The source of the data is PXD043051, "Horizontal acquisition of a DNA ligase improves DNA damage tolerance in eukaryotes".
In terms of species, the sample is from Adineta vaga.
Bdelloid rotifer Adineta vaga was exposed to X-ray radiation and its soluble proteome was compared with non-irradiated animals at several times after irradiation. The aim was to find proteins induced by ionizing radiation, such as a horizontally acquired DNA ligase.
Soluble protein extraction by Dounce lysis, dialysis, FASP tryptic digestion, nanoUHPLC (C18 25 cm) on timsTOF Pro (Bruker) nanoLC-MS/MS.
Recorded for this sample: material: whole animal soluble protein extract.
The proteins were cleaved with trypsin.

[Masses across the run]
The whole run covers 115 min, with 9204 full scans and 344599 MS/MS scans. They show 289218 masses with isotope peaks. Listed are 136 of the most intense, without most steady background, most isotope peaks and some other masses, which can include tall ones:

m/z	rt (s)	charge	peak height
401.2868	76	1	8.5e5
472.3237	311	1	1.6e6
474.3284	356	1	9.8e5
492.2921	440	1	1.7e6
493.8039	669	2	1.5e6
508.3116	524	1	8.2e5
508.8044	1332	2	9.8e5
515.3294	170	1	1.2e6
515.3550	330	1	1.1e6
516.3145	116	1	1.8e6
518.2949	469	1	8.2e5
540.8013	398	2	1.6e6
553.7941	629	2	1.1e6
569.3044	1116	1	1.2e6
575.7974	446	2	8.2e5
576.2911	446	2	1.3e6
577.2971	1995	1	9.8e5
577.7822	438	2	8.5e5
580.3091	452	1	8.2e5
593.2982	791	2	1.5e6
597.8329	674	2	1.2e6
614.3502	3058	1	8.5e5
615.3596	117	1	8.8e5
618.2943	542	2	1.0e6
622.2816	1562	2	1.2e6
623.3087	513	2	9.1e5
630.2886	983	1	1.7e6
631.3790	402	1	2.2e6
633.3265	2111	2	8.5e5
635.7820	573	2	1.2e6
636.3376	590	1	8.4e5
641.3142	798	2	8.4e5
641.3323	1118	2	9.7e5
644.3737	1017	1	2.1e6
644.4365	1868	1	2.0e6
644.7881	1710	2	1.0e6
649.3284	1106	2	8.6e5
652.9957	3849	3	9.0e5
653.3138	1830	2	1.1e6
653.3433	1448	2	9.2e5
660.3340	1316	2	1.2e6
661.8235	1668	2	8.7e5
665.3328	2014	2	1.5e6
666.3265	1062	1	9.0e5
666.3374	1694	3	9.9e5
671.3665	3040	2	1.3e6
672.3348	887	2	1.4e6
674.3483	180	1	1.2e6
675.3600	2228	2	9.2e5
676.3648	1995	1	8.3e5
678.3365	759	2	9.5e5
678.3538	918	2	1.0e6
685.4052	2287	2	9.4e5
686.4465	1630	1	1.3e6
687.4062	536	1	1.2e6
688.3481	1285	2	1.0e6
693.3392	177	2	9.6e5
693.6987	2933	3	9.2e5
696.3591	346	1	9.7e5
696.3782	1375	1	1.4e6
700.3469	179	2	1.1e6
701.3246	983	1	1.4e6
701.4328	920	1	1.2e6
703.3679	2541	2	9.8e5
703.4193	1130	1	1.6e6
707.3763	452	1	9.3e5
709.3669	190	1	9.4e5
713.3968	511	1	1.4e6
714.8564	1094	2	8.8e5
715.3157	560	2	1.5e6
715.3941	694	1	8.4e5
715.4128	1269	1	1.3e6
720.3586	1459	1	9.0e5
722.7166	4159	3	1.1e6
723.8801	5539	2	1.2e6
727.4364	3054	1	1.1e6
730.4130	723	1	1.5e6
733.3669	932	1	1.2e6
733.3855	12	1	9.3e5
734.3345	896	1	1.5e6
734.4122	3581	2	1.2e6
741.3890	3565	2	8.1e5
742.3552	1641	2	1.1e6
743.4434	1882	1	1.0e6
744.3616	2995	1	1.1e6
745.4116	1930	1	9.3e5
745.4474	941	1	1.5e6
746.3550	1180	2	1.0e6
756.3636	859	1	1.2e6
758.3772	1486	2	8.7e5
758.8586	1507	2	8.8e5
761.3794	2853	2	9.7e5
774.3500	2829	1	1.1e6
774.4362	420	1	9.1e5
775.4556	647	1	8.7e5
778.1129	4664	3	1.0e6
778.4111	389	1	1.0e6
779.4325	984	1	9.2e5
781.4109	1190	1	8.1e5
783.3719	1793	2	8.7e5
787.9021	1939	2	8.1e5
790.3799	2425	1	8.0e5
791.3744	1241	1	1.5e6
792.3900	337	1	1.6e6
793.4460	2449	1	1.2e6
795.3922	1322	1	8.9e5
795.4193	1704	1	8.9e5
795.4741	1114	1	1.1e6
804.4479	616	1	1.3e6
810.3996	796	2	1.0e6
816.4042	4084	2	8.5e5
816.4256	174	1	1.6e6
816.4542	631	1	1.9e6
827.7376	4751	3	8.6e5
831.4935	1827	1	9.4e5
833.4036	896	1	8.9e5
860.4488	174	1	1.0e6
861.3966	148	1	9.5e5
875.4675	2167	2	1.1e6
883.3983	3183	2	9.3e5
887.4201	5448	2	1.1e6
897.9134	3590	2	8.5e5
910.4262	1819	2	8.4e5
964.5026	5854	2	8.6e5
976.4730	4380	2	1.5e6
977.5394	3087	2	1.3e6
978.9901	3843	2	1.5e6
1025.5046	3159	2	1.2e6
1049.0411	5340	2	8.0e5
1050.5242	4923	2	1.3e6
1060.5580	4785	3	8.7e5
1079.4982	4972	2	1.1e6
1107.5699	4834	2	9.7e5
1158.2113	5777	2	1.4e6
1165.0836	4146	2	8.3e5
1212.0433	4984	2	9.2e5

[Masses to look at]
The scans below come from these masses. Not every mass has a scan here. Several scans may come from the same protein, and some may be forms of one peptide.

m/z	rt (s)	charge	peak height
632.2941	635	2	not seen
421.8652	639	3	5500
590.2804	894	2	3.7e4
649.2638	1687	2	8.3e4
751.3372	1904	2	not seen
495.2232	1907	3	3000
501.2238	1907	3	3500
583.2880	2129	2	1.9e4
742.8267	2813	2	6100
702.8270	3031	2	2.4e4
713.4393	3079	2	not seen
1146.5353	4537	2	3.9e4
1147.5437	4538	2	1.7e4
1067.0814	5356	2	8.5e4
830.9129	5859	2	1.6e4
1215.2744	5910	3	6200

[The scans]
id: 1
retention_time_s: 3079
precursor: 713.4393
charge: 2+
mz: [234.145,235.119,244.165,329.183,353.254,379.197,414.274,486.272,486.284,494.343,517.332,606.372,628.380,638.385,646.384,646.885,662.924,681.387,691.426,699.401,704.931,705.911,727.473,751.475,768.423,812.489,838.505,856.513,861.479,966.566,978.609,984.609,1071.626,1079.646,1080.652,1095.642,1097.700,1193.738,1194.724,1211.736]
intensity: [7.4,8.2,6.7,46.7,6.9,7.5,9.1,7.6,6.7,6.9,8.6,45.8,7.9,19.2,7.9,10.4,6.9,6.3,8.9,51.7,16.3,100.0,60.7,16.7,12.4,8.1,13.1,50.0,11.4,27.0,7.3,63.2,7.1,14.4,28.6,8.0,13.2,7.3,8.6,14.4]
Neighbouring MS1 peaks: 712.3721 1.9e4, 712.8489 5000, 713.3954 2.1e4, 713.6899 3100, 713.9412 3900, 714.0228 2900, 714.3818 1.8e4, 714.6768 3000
Top candidate: TLNIKEPIGIISK
How sure: high, 99%
Source protein: peptidylprolyl isomerase (XAT740_LOCUS48120, A0A816B080, Adineta ricciae)
Peaks accounted for:
y2	234.15
b3	329.18
y5	517.33
y11++	606.37
y12++	662.92
b6-H2O	681.39
b6	699.40
precursor-NH3++	704.93
y7	727.47
y8-H2O	838.51
y8	856.51
b9	966.57
y9	984.61
b10	1079.65
y10-NH3	1080.65
y10	1097.70
y11-H2O	1193.74
y11-NH3	1194.72
y11	1211.74

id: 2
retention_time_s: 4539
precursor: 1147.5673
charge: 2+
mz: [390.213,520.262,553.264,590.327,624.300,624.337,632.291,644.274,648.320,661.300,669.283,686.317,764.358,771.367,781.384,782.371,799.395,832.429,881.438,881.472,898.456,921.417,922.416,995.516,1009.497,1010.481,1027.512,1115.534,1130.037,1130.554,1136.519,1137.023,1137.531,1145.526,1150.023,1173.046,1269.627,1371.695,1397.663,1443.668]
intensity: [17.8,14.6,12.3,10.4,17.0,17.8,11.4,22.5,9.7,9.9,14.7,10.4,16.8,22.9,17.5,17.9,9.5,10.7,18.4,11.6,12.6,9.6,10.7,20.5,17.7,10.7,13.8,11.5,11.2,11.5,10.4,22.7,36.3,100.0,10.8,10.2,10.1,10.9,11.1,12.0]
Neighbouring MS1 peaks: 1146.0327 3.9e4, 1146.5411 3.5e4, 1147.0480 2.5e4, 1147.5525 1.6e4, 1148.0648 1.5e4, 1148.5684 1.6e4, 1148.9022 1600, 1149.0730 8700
Top candidate: QFMIQTGDPLGNGTGGQSIWGK as its M+2 isotope
How sure: fairly high, 85%
Other contenders: another sequence or form (very low, 15%)
Source protein: peptidylprolyl isomerase (XAT740_LOCUS48120, A0A816B080, Adineta ricciae)
Peaks accounted for:
y3	390.21
b4	520.26
y5	590.33
b5	648.32
y8	832.43
b8	921.42
b8 isotope	922.42
precursor-H2O++	1137.53
y14	1371.70
b14-NH3	1443.67

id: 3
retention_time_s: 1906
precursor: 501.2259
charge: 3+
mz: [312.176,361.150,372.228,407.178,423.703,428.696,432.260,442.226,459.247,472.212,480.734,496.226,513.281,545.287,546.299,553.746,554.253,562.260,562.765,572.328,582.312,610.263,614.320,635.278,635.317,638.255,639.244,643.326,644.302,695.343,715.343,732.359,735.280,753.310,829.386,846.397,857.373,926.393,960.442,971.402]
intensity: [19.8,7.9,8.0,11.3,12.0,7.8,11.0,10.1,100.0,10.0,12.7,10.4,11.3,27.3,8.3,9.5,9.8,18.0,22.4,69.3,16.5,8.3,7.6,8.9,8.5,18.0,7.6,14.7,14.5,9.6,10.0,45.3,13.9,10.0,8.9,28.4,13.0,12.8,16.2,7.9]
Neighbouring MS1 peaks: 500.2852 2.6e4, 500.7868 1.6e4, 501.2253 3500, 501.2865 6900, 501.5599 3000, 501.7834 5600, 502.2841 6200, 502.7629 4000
Top candidate: QSYYNNC(cam)IFHR
How sure: high, 99%
Source protein: peptidylprolyl isomerase (XAT740_LOCUS48120, A0A816B080, Adineta ricciae)
Peaks accounted for:
y2	312.18
b3-H2O	361.15
y6++	423.70
y3-NH3	442.23
y3	459.25
y7-NH3++	472.21
y8-NH3++	553.75
y8-NH3++ isotope	554.25
y8++	562.26
y8++ isotope	562.77
y4	572.33
y9-NH3++	635.28
b5-H2O	638.26
b5-NH3	639.24
y5-NH3	715.34
y5	732.36
y6-NH3	829.39
y6	846.40
y7	960.44

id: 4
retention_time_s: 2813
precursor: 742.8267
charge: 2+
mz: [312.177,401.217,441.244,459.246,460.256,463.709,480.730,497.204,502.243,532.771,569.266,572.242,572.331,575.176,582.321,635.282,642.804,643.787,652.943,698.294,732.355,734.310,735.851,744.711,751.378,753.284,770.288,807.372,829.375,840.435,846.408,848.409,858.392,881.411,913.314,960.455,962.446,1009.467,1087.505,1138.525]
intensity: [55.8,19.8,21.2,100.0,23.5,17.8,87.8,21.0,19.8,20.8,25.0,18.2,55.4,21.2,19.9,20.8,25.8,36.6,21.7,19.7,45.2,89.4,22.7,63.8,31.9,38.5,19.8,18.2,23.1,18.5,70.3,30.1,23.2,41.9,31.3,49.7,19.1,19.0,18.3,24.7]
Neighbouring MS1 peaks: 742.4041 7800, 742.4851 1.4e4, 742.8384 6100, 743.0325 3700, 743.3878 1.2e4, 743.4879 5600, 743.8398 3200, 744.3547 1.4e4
Against scan 3, this peptide measures about 17.02 Da lighter. The peaks in common include scan 3's y2, y3, y4, y5, y6 and y7.
Top candidate: (pyro)-QSYYNNC(cam)IFHR
How sure: high, 99%
Source protein: peptidylprolyl isomerase (XAT740_LOCUS48120, A0A816B080, Adineta ricciae)
Peaks accounted for:
y2	312.18
y3	459.25
y7++	480.73
y4	572.33
y9-NH3++	635.28
y9++	643.79
y5	732.36
precursor-NH3++	734.31
b6	753.28
y6-NH3	829.38
y6	846.41
b7	913.31
y7	960.46

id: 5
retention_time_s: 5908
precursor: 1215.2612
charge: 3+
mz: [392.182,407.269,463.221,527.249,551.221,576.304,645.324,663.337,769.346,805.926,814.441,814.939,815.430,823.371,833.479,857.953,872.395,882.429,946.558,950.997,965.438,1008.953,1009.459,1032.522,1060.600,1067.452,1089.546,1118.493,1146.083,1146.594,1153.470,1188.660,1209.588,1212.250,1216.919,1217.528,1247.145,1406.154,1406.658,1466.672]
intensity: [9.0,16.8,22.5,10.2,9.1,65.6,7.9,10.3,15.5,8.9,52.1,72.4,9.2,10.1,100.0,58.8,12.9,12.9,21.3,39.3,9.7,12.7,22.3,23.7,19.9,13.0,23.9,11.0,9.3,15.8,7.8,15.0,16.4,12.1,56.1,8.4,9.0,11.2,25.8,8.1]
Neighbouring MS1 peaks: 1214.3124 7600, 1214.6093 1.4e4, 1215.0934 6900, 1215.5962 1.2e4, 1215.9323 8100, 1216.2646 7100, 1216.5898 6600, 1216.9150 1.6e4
Top candidate: YDLAISC(cam)DQSSIINYWSPNDLQNLPSEILFK
How sure: high, 99%
Source protein: peptidylprolyl isomerase (XAT740_LOCUS48120, A0A816B080, Adineta ricciae)
Peaks accounted for:
b3	392.18
y3	407.27
b4	463.22
int NYWS	551.22
b5	576.30
b6-H2O	645.32
b6	663.34
y14-NH3++	805.93
y14++	814.44
y14++ isotope	814.94
b7	823.37
y7	833.48
y15++	857.95
y8	946.56
y16++	951.00
y17++	1032.52
y9	1060.60
y18++	1089.55
y19++	1146.08
y19++ isotope	1146.59
b10	1153.47
y10	1188.66
precursor-NH3+++	1209.59
b13	1466.67

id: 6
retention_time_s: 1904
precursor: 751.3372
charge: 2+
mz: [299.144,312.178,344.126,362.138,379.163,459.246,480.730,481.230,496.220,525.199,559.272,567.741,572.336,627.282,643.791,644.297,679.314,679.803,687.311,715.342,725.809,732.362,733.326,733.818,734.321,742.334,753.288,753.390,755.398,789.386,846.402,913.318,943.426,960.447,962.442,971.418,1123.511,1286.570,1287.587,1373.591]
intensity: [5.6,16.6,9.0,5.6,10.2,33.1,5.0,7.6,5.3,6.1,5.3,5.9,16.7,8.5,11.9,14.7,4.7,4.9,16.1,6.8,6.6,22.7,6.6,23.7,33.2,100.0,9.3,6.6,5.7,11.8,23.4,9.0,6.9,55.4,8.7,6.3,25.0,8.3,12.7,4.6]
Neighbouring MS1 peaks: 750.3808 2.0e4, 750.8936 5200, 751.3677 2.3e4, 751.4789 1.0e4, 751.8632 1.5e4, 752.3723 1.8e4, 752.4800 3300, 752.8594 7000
Same neutral mass as scan 3, at another charge and at about the same time. The peaks in common include scan 3's y2, y3, y4, y5, y6 and y7.
Top candidate: QSYYNNC(cam)IFHR
How sure: high, 99%
Source protein: peptidylprolyl isomerase (XAT740_LOCUS48120, A0A816B080, Adineta ricciae)
Peaks accounted for:
y2	312.18
b3-NH3	362.14
b3	379.16
y3	459.25
y7++	480.73
b4-NH3	525.20
y4	572.34
y9++	643.79
y9++ isotope	644.30
y10++	687.31
y5-NH3	715.34
y5	732.36
precursor-H2O++	742.33
b6-NH3	753.29
y6	846.40
b7-NH3	913.32
y7-NH3	943.43
y7	960.45
y8	1123.51
y9	1286.57
y10	1373.59

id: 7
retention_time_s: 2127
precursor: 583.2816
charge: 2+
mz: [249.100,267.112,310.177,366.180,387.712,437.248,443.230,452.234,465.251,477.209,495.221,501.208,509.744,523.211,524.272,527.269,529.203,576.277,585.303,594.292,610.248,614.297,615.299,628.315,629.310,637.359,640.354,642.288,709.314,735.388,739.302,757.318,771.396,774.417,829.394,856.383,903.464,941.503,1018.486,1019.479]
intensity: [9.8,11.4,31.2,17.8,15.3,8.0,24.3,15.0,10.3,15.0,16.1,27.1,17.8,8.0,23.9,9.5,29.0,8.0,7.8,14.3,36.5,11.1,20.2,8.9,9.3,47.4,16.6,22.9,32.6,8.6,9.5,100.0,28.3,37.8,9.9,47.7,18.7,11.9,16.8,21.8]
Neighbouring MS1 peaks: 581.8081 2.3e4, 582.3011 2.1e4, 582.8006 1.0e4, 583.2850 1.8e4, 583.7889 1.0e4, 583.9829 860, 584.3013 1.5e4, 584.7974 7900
Top candidate: FDEHLDVYK
How sure: high, 99%
Source protein: peptidylprolyl isomerase (XAT740_LOCUS48120, A0A816B080, Adineta ricciae)
Peaks accounted for:
y2	310.18
int HLD	366.18
y6++	387.71
y7-H2O++	443.23
y7++	452.23
int DEHL	495.22
a4	501.21
y8++	509.74
y4	524.27
b4	529.20
a5	614.30
y5	637.36
b5	642.29
b6-H2O	739.30
b6	757.32
y6	774.42
b7	856.38
y7	903.46
y8	1018.49

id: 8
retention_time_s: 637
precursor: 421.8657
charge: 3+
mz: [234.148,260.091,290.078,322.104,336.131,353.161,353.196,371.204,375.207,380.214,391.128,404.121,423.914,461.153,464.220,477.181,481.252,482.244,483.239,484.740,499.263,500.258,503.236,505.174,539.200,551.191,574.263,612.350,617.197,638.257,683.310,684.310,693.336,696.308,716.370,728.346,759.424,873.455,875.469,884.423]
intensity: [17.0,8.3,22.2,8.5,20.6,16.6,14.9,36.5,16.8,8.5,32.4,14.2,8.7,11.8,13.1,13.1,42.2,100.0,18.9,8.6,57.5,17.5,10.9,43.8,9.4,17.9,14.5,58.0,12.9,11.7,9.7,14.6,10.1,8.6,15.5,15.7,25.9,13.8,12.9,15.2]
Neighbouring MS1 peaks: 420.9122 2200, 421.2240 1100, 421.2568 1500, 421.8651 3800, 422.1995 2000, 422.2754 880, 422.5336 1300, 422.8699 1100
Top candidate: TC(cam)ENFIQHSK
How sure: high, 99%
Source protein: peptidylprolyl isomerase (XAT740_LOCUS48120, A0A816B080, Adineta ricciae)
Peaks accounted for:
y2	234.15
int QHS	353.16
y3-H2O	353.20
y3	371.20
int NFI	375.21
y6++	380.21
b3	391.13
a4	477.18
y4-H2O	481.25
y4-NH3	482.24
y4	499.26
b4	505.17
int C(cam)ENF	551.19
y5	612.35
y6	759.42
y7	873.46

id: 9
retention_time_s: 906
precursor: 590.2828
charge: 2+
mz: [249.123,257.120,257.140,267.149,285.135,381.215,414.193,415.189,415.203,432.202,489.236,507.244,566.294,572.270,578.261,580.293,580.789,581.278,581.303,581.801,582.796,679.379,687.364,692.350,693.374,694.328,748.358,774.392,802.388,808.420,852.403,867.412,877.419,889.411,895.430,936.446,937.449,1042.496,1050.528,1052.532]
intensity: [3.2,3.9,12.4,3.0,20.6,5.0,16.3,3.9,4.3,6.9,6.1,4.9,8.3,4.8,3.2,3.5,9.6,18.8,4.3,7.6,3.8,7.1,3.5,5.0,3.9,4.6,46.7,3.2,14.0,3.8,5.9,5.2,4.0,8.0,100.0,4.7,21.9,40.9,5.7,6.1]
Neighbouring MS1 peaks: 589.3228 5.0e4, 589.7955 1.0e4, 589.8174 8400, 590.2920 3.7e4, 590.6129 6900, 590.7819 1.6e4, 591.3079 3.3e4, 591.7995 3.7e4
Top candidate: HFFGTTENAR
How sure: fairly high, 90%
Source protein: peptidylprolyl isomerase (XAT740_LOCUS48120, A0A816B080, Adineta ricciae)
Peaks accounted for:
a2	257.14
b2	285.14
b3-H2O	414.19
b3	432.20
y4	489.24
precursor-H2O++	581.28
y7	748.36
y8-H2O	877.42
y8	895.43
y9	1042.50

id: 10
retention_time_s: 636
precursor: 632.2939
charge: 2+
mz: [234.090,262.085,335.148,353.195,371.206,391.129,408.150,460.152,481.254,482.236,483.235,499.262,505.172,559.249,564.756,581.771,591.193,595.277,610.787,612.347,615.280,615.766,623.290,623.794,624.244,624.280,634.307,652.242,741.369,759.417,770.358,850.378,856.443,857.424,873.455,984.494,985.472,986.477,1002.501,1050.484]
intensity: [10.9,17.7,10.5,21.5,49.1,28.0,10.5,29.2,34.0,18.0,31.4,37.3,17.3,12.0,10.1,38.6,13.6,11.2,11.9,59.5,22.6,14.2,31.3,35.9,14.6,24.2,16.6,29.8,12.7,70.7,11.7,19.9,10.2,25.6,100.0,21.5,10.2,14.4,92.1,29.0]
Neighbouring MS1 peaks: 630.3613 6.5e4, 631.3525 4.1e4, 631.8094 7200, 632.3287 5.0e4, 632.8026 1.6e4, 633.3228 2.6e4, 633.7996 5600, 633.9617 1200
Same neutral mass as scan 8, in a different charge state and at about the same time. Recurring here: scan 8's b3, b4, y3, y4, y5, y6 and y7.
Top candidate: TC(cam)ENFIQHSK
How sure: high, 99%
Source protein: peptidylprolyl isomerase (XAT740_LOCUS48120, A0A816B080, Adineta ricciae)
Peaks accounted for:
a2	234.09
b2	262.09
y3-H2O	353.20
y3	371.21
b3	391.13
y4-H2O	481.25
y4-NH3	482.24
y4	499.26
b4	505.17
y9++	581.77
y5	612.35
precursor-H2O++	623.29
precursor-H2O++ isotope	623.79
a5	624.24
b5	652.24
y6	759.42
y7	873.46
y8-H2O	984.49
y8-NH3	985.47
y8	1002.50

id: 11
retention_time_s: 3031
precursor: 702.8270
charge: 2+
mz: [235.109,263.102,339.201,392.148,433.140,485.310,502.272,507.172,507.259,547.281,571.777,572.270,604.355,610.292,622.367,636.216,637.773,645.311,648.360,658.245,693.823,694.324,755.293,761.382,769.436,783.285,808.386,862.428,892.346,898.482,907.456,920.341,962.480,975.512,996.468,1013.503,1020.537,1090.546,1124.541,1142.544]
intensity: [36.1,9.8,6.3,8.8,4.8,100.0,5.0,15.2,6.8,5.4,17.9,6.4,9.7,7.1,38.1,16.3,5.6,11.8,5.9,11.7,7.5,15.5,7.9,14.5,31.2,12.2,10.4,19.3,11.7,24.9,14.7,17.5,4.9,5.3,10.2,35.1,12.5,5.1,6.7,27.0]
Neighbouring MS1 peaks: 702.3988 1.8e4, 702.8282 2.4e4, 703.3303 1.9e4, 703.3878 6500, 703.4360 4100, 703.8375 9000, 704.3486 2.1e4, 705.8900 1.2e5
Top candidate: DFEDEFHPQLK
How sure: high, 99%
Source protein: peptidylprolyl isomerase (XAT740_LOCUS48120, A0A816B080, Adineta ricciae)
Peaks accounted for:
a2	235.11
b2	263.10
int PQL	339.20
b3	392.15
y4	485.31
b4	507.17
y8++	507.26
y9++	571.78
y5	622.37
b5	636.22
y10++	645.31
precursor-H2O++	693.82
a6	755.29
y6	769.44
b6	783.29
a7	892.35
y7	898.48
b7	920.34
y8-NH3	996.47
y8	1013.50
y9-H2O	1124.54
y9	1142.54

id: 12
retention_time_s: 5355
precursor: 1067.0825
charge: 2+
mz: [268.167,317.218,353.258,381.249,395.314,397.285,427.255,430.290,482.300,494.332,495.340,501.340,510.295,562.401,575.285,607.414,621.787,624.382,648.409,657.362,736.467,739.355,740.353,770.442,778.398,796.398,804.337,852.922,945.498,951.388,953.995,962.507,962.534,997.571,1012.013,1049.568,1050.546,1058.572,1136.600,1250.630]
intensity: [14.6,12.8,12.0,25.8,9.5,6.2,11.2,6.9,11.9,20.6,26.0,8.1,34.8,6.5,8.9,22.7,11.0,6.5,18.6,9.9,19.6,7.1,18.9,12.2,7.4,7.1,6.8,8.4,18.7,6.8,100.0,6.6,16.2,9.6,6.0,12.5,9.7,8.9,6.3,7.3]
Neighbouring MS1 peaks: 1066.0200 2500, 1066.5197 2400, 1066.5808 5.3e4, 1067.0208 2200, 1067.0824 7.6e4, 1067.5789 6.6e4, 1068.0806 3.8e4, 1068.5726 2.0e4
Top candidate: unidentified

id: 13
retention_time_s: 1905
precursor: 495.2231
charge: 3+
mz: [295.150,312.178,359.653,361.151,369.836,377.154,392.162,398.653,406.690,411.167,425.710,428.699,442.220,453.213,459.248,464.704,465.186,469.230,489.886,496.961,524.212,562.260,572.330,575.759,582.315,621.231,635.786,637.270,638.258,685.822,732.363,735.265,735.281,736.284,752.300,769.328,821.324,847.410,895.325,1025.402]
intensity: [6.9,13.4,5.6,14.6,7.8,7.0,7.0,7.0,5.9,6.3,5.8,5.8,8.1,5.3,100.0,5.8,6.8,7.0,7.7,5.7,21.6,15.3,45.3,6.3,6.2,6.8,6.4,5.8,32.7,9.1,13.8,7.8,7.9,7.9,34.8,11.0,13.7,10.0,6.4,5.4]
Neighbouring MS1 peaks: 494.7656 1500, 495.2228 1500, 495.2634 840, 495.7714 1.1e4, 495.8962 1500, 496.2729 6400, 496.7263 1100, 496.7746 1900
Compared with scan 3, the neutral mass is about 18.01 Da lighter. The peaks in common include scan 3's y2, y3, y4, y5 and y8++.
Top candidate: QS(-h2o)YYNNC(cam)IFHR
How sure: fairly high, 85%
Other contenders: another sequence or form (very low, 15%)
Source protein: peptidylprolyl isomerase (XAT740_LOCUS48120, A0A816B080, Adineta ricciae)
Peaks accounted for:
y2-NH3	295.15
y2	312.18
b3	361.15
y3-NH3	442.22
y3	459.25
b4	524.21
y8++	562.26
y4	572.33
b5-NH3	621.23
b5	638.26
y5	732.36
b6-NH3	735.28
b6	752.30

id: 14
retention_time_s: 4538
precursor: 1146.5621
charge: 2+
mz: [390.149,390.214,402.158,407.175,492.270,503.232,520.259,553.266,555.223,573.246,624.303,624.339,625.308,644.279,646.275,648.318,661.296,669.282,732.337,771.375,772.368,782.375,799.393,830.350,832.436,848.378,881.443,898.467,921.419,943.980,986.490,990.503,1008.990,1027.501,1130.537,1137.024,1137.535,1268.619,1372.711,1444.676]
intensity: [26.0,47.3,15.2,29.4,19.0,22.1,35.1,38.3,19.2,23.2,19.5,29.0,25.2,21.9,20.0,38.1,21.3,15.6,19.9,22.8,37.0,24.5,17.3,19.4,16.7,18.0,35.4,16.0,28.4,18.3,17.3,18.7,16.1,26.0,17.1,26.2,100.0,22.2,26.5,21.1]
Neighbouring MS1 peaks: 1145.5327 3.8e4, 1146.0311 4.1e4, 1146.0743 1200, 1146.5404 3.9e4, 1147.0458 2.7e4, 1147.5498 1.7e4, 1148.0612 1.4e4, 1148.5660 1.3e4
Top candidate: QFMIQTGDPLGNGTGGQSIWGK
How sure: fairly high, 90%
Source protein: peptidylprolyl isomerase (XAT740_LOCUS48120, A0A816B080, Adineta ricciae)
Peaks accounted for:
b3-NH3	390.15
y3	390.21
b3	407.18
b4-NH3	503.23
b4	520.26
b5	648.32
b6-NH3	732.34
y16++	772.37
y8	832.44
b8	921.42
y10	990.50
y20++	1008.99

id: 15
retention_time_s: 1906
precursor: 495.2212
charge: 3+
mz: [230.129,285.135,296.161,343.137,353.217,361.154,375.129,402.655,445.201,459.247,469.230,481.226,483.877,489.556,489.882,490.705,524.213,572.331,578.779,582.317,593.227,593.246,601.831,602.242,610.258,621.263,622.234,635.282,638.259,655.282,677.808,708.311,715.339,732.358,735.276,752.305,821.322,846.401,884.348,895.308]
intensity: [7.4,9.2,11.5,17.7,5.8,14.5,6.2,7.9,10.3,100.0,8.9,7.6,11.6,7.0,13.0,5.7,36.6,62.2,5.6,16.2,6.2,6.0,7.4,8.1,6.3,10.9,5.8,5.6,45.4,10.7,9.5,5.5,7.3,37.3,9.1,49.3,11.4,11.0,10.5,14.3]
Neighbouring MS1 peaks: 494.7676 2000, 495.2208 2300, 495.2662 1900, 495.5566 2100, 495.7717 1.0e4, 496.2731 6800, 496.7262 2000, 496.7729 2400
Same precursor as scan 13 and at about the same time. The peaks in common include that scan's b3, b4, b5, b6, y3, y4 and y5.
Top candidate: QS(-h2o)YYNNC(cam)IFHR
How sure: fairly high, 85%
Other contenders: another sequence or form (very low, 15%)
Source protein: peptidylprolyl isomerase (XAT740_LOCUS48120, A0A816B080, Adineta ricciae)
Peaks accounted for:
y3++	230.13
int FH	285.14
b3-H2O	343.14
b3	361.15
y3	459.25
precursor-NH3+++	489.56
b4	524.21
y4	572.33
y9-NH3++	635.28
b5	638.26
b10++	655.28
y5-NH3	715.34
y5	732.36
b6-NH3	735.28
b6	752.31
y6	846.40
b7-NH3	895.31

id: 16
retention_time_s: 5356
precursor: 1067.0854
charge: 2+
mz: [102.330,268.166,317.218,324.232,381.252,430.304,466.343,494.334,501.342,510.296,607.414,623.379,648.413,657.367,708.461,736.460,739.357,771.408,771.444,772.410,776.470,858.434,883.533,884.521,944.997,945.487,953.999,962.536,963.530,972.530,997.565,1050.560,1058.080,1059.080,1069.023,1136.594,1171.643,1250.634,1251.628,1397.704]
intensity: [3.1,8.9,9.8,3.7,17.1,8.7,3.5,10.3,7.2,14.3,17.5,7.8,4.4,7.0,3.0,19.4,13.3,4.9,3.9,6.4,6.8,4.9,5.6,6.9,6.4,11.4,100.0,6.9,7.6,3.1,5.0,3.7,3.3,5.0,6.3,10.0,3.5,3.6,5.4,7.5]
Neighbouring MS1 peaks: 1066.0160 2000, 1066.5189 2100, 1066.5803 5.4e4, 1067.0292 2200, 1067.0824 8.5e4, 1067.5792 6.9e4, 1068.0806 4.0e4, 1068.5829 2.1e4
Top candidate: unknown

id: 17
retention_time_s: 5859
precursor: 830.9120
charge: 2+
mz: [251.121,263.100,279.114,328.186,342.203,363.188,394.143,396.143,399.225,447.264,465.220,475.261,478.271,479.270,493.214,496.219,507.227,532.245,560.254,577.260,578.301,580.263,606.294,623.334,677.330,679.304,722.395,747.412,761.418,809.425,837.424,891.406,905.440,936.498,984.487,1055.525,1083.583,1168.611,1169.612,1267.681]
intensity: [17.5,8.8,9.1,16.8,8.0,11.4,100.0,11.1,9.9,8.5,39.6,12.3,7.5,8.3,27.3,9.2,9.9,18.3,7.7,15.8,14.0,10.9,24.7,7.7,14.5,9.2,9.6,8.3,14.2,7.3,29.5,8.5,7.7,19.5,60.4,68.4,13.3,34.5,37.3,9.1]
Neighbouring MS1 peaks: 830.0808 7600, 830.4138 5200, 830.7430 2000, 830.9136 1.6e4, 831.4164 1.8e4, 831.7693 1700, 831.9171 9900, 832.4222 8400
Top candidate: MFDVLAFDMITMVK
How sure: high, 99%
Source protein: a variant or close relative of peptidylprolyl isomerase (XAT740_LOCUS48120, A0A816B080, Adineta ricciae)
Peaks accounted for:
a2	251.12
b2	279.11
int DVL	328.19
b3	394.14
int DVLA	399.23
a4	465.22
y4	478.27
b4	493.21
int FDMI	507.23
a5	578.30
b5	606.29
b6	677.33
y6	722.40
y7	837.42
y8	984.49
y9	1055.53
y10	1168.61
y10 isotope	1169.61
y11	1267.68

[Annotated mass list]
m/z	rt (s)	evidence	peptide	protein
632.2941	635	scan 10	TC(cam)ENFIQHSK	peptidylprolyl isomerase (A0A816B080)
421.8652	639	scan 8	TC(cam)ENFIQHSK	peptidylprolyl isomerase (A0A816B080)
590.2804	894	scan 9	HFFGTTENAR	peptidylprolyl isomerase (A0A816B080)
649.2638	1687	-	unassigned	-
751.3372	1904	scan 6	QSYYNNC(cam)IFHR	peptidylprolyl isomerase (A0A816B080)
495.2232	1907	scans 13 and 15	QS(-h2o)YYNNC(cam)IFHR	peptidylprolyl isomerase (A0A816B080)
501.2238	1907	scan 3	QSYYNNC(cam)IFHR	peptidylprolyl isomerase (A0A816B080)
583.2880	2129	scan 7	FDEHLDVYK	peptidylprolyl isomerase (A0A816B080)
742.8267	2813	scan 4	(pyro)-QSYYNNC(cam)IFHR	peptidylprolyl isomerase (A0A816B080)
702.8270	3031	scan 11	DFEDEFHPQLK	peptidylprolyl isomerase (A0A816B080)
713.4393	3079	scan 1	TLNIKEPIGIISK	peptidylprolyl isomerase (A0A816B080)
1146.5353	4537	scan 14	QFMIQTGDPLGNGTGGQSIWGK	peptidylprolyl isomerase (A0A816B080)
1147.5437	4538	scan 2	QFMIQTGDPLGNGTGGQSIWGK as its M+2 isotope	peptidylprolyl isomerase (A0A816B080)
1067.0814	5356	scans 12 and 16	unassigned	-
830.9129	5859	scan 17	MFDVLAFDMITMVK	a variant or close relative of peptidylprolyl isomerase (A0A816B080)
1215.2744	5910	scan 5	YDLAISC(cam)DQSSIINYWSPNDLQNLPSEILFK	peptidylprolyl isomerase (A0A816B080)

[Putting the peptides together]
- Scans 1, 2, 3, 4, 5, 6, 7, 8, 9, 10, 11, 13, 14, 15 and 17: 9 peptides of peptidylprolyl isomerase (XAT740_LOCUS48120, A0A816B080, Adineta ricciae) or of its close relatives.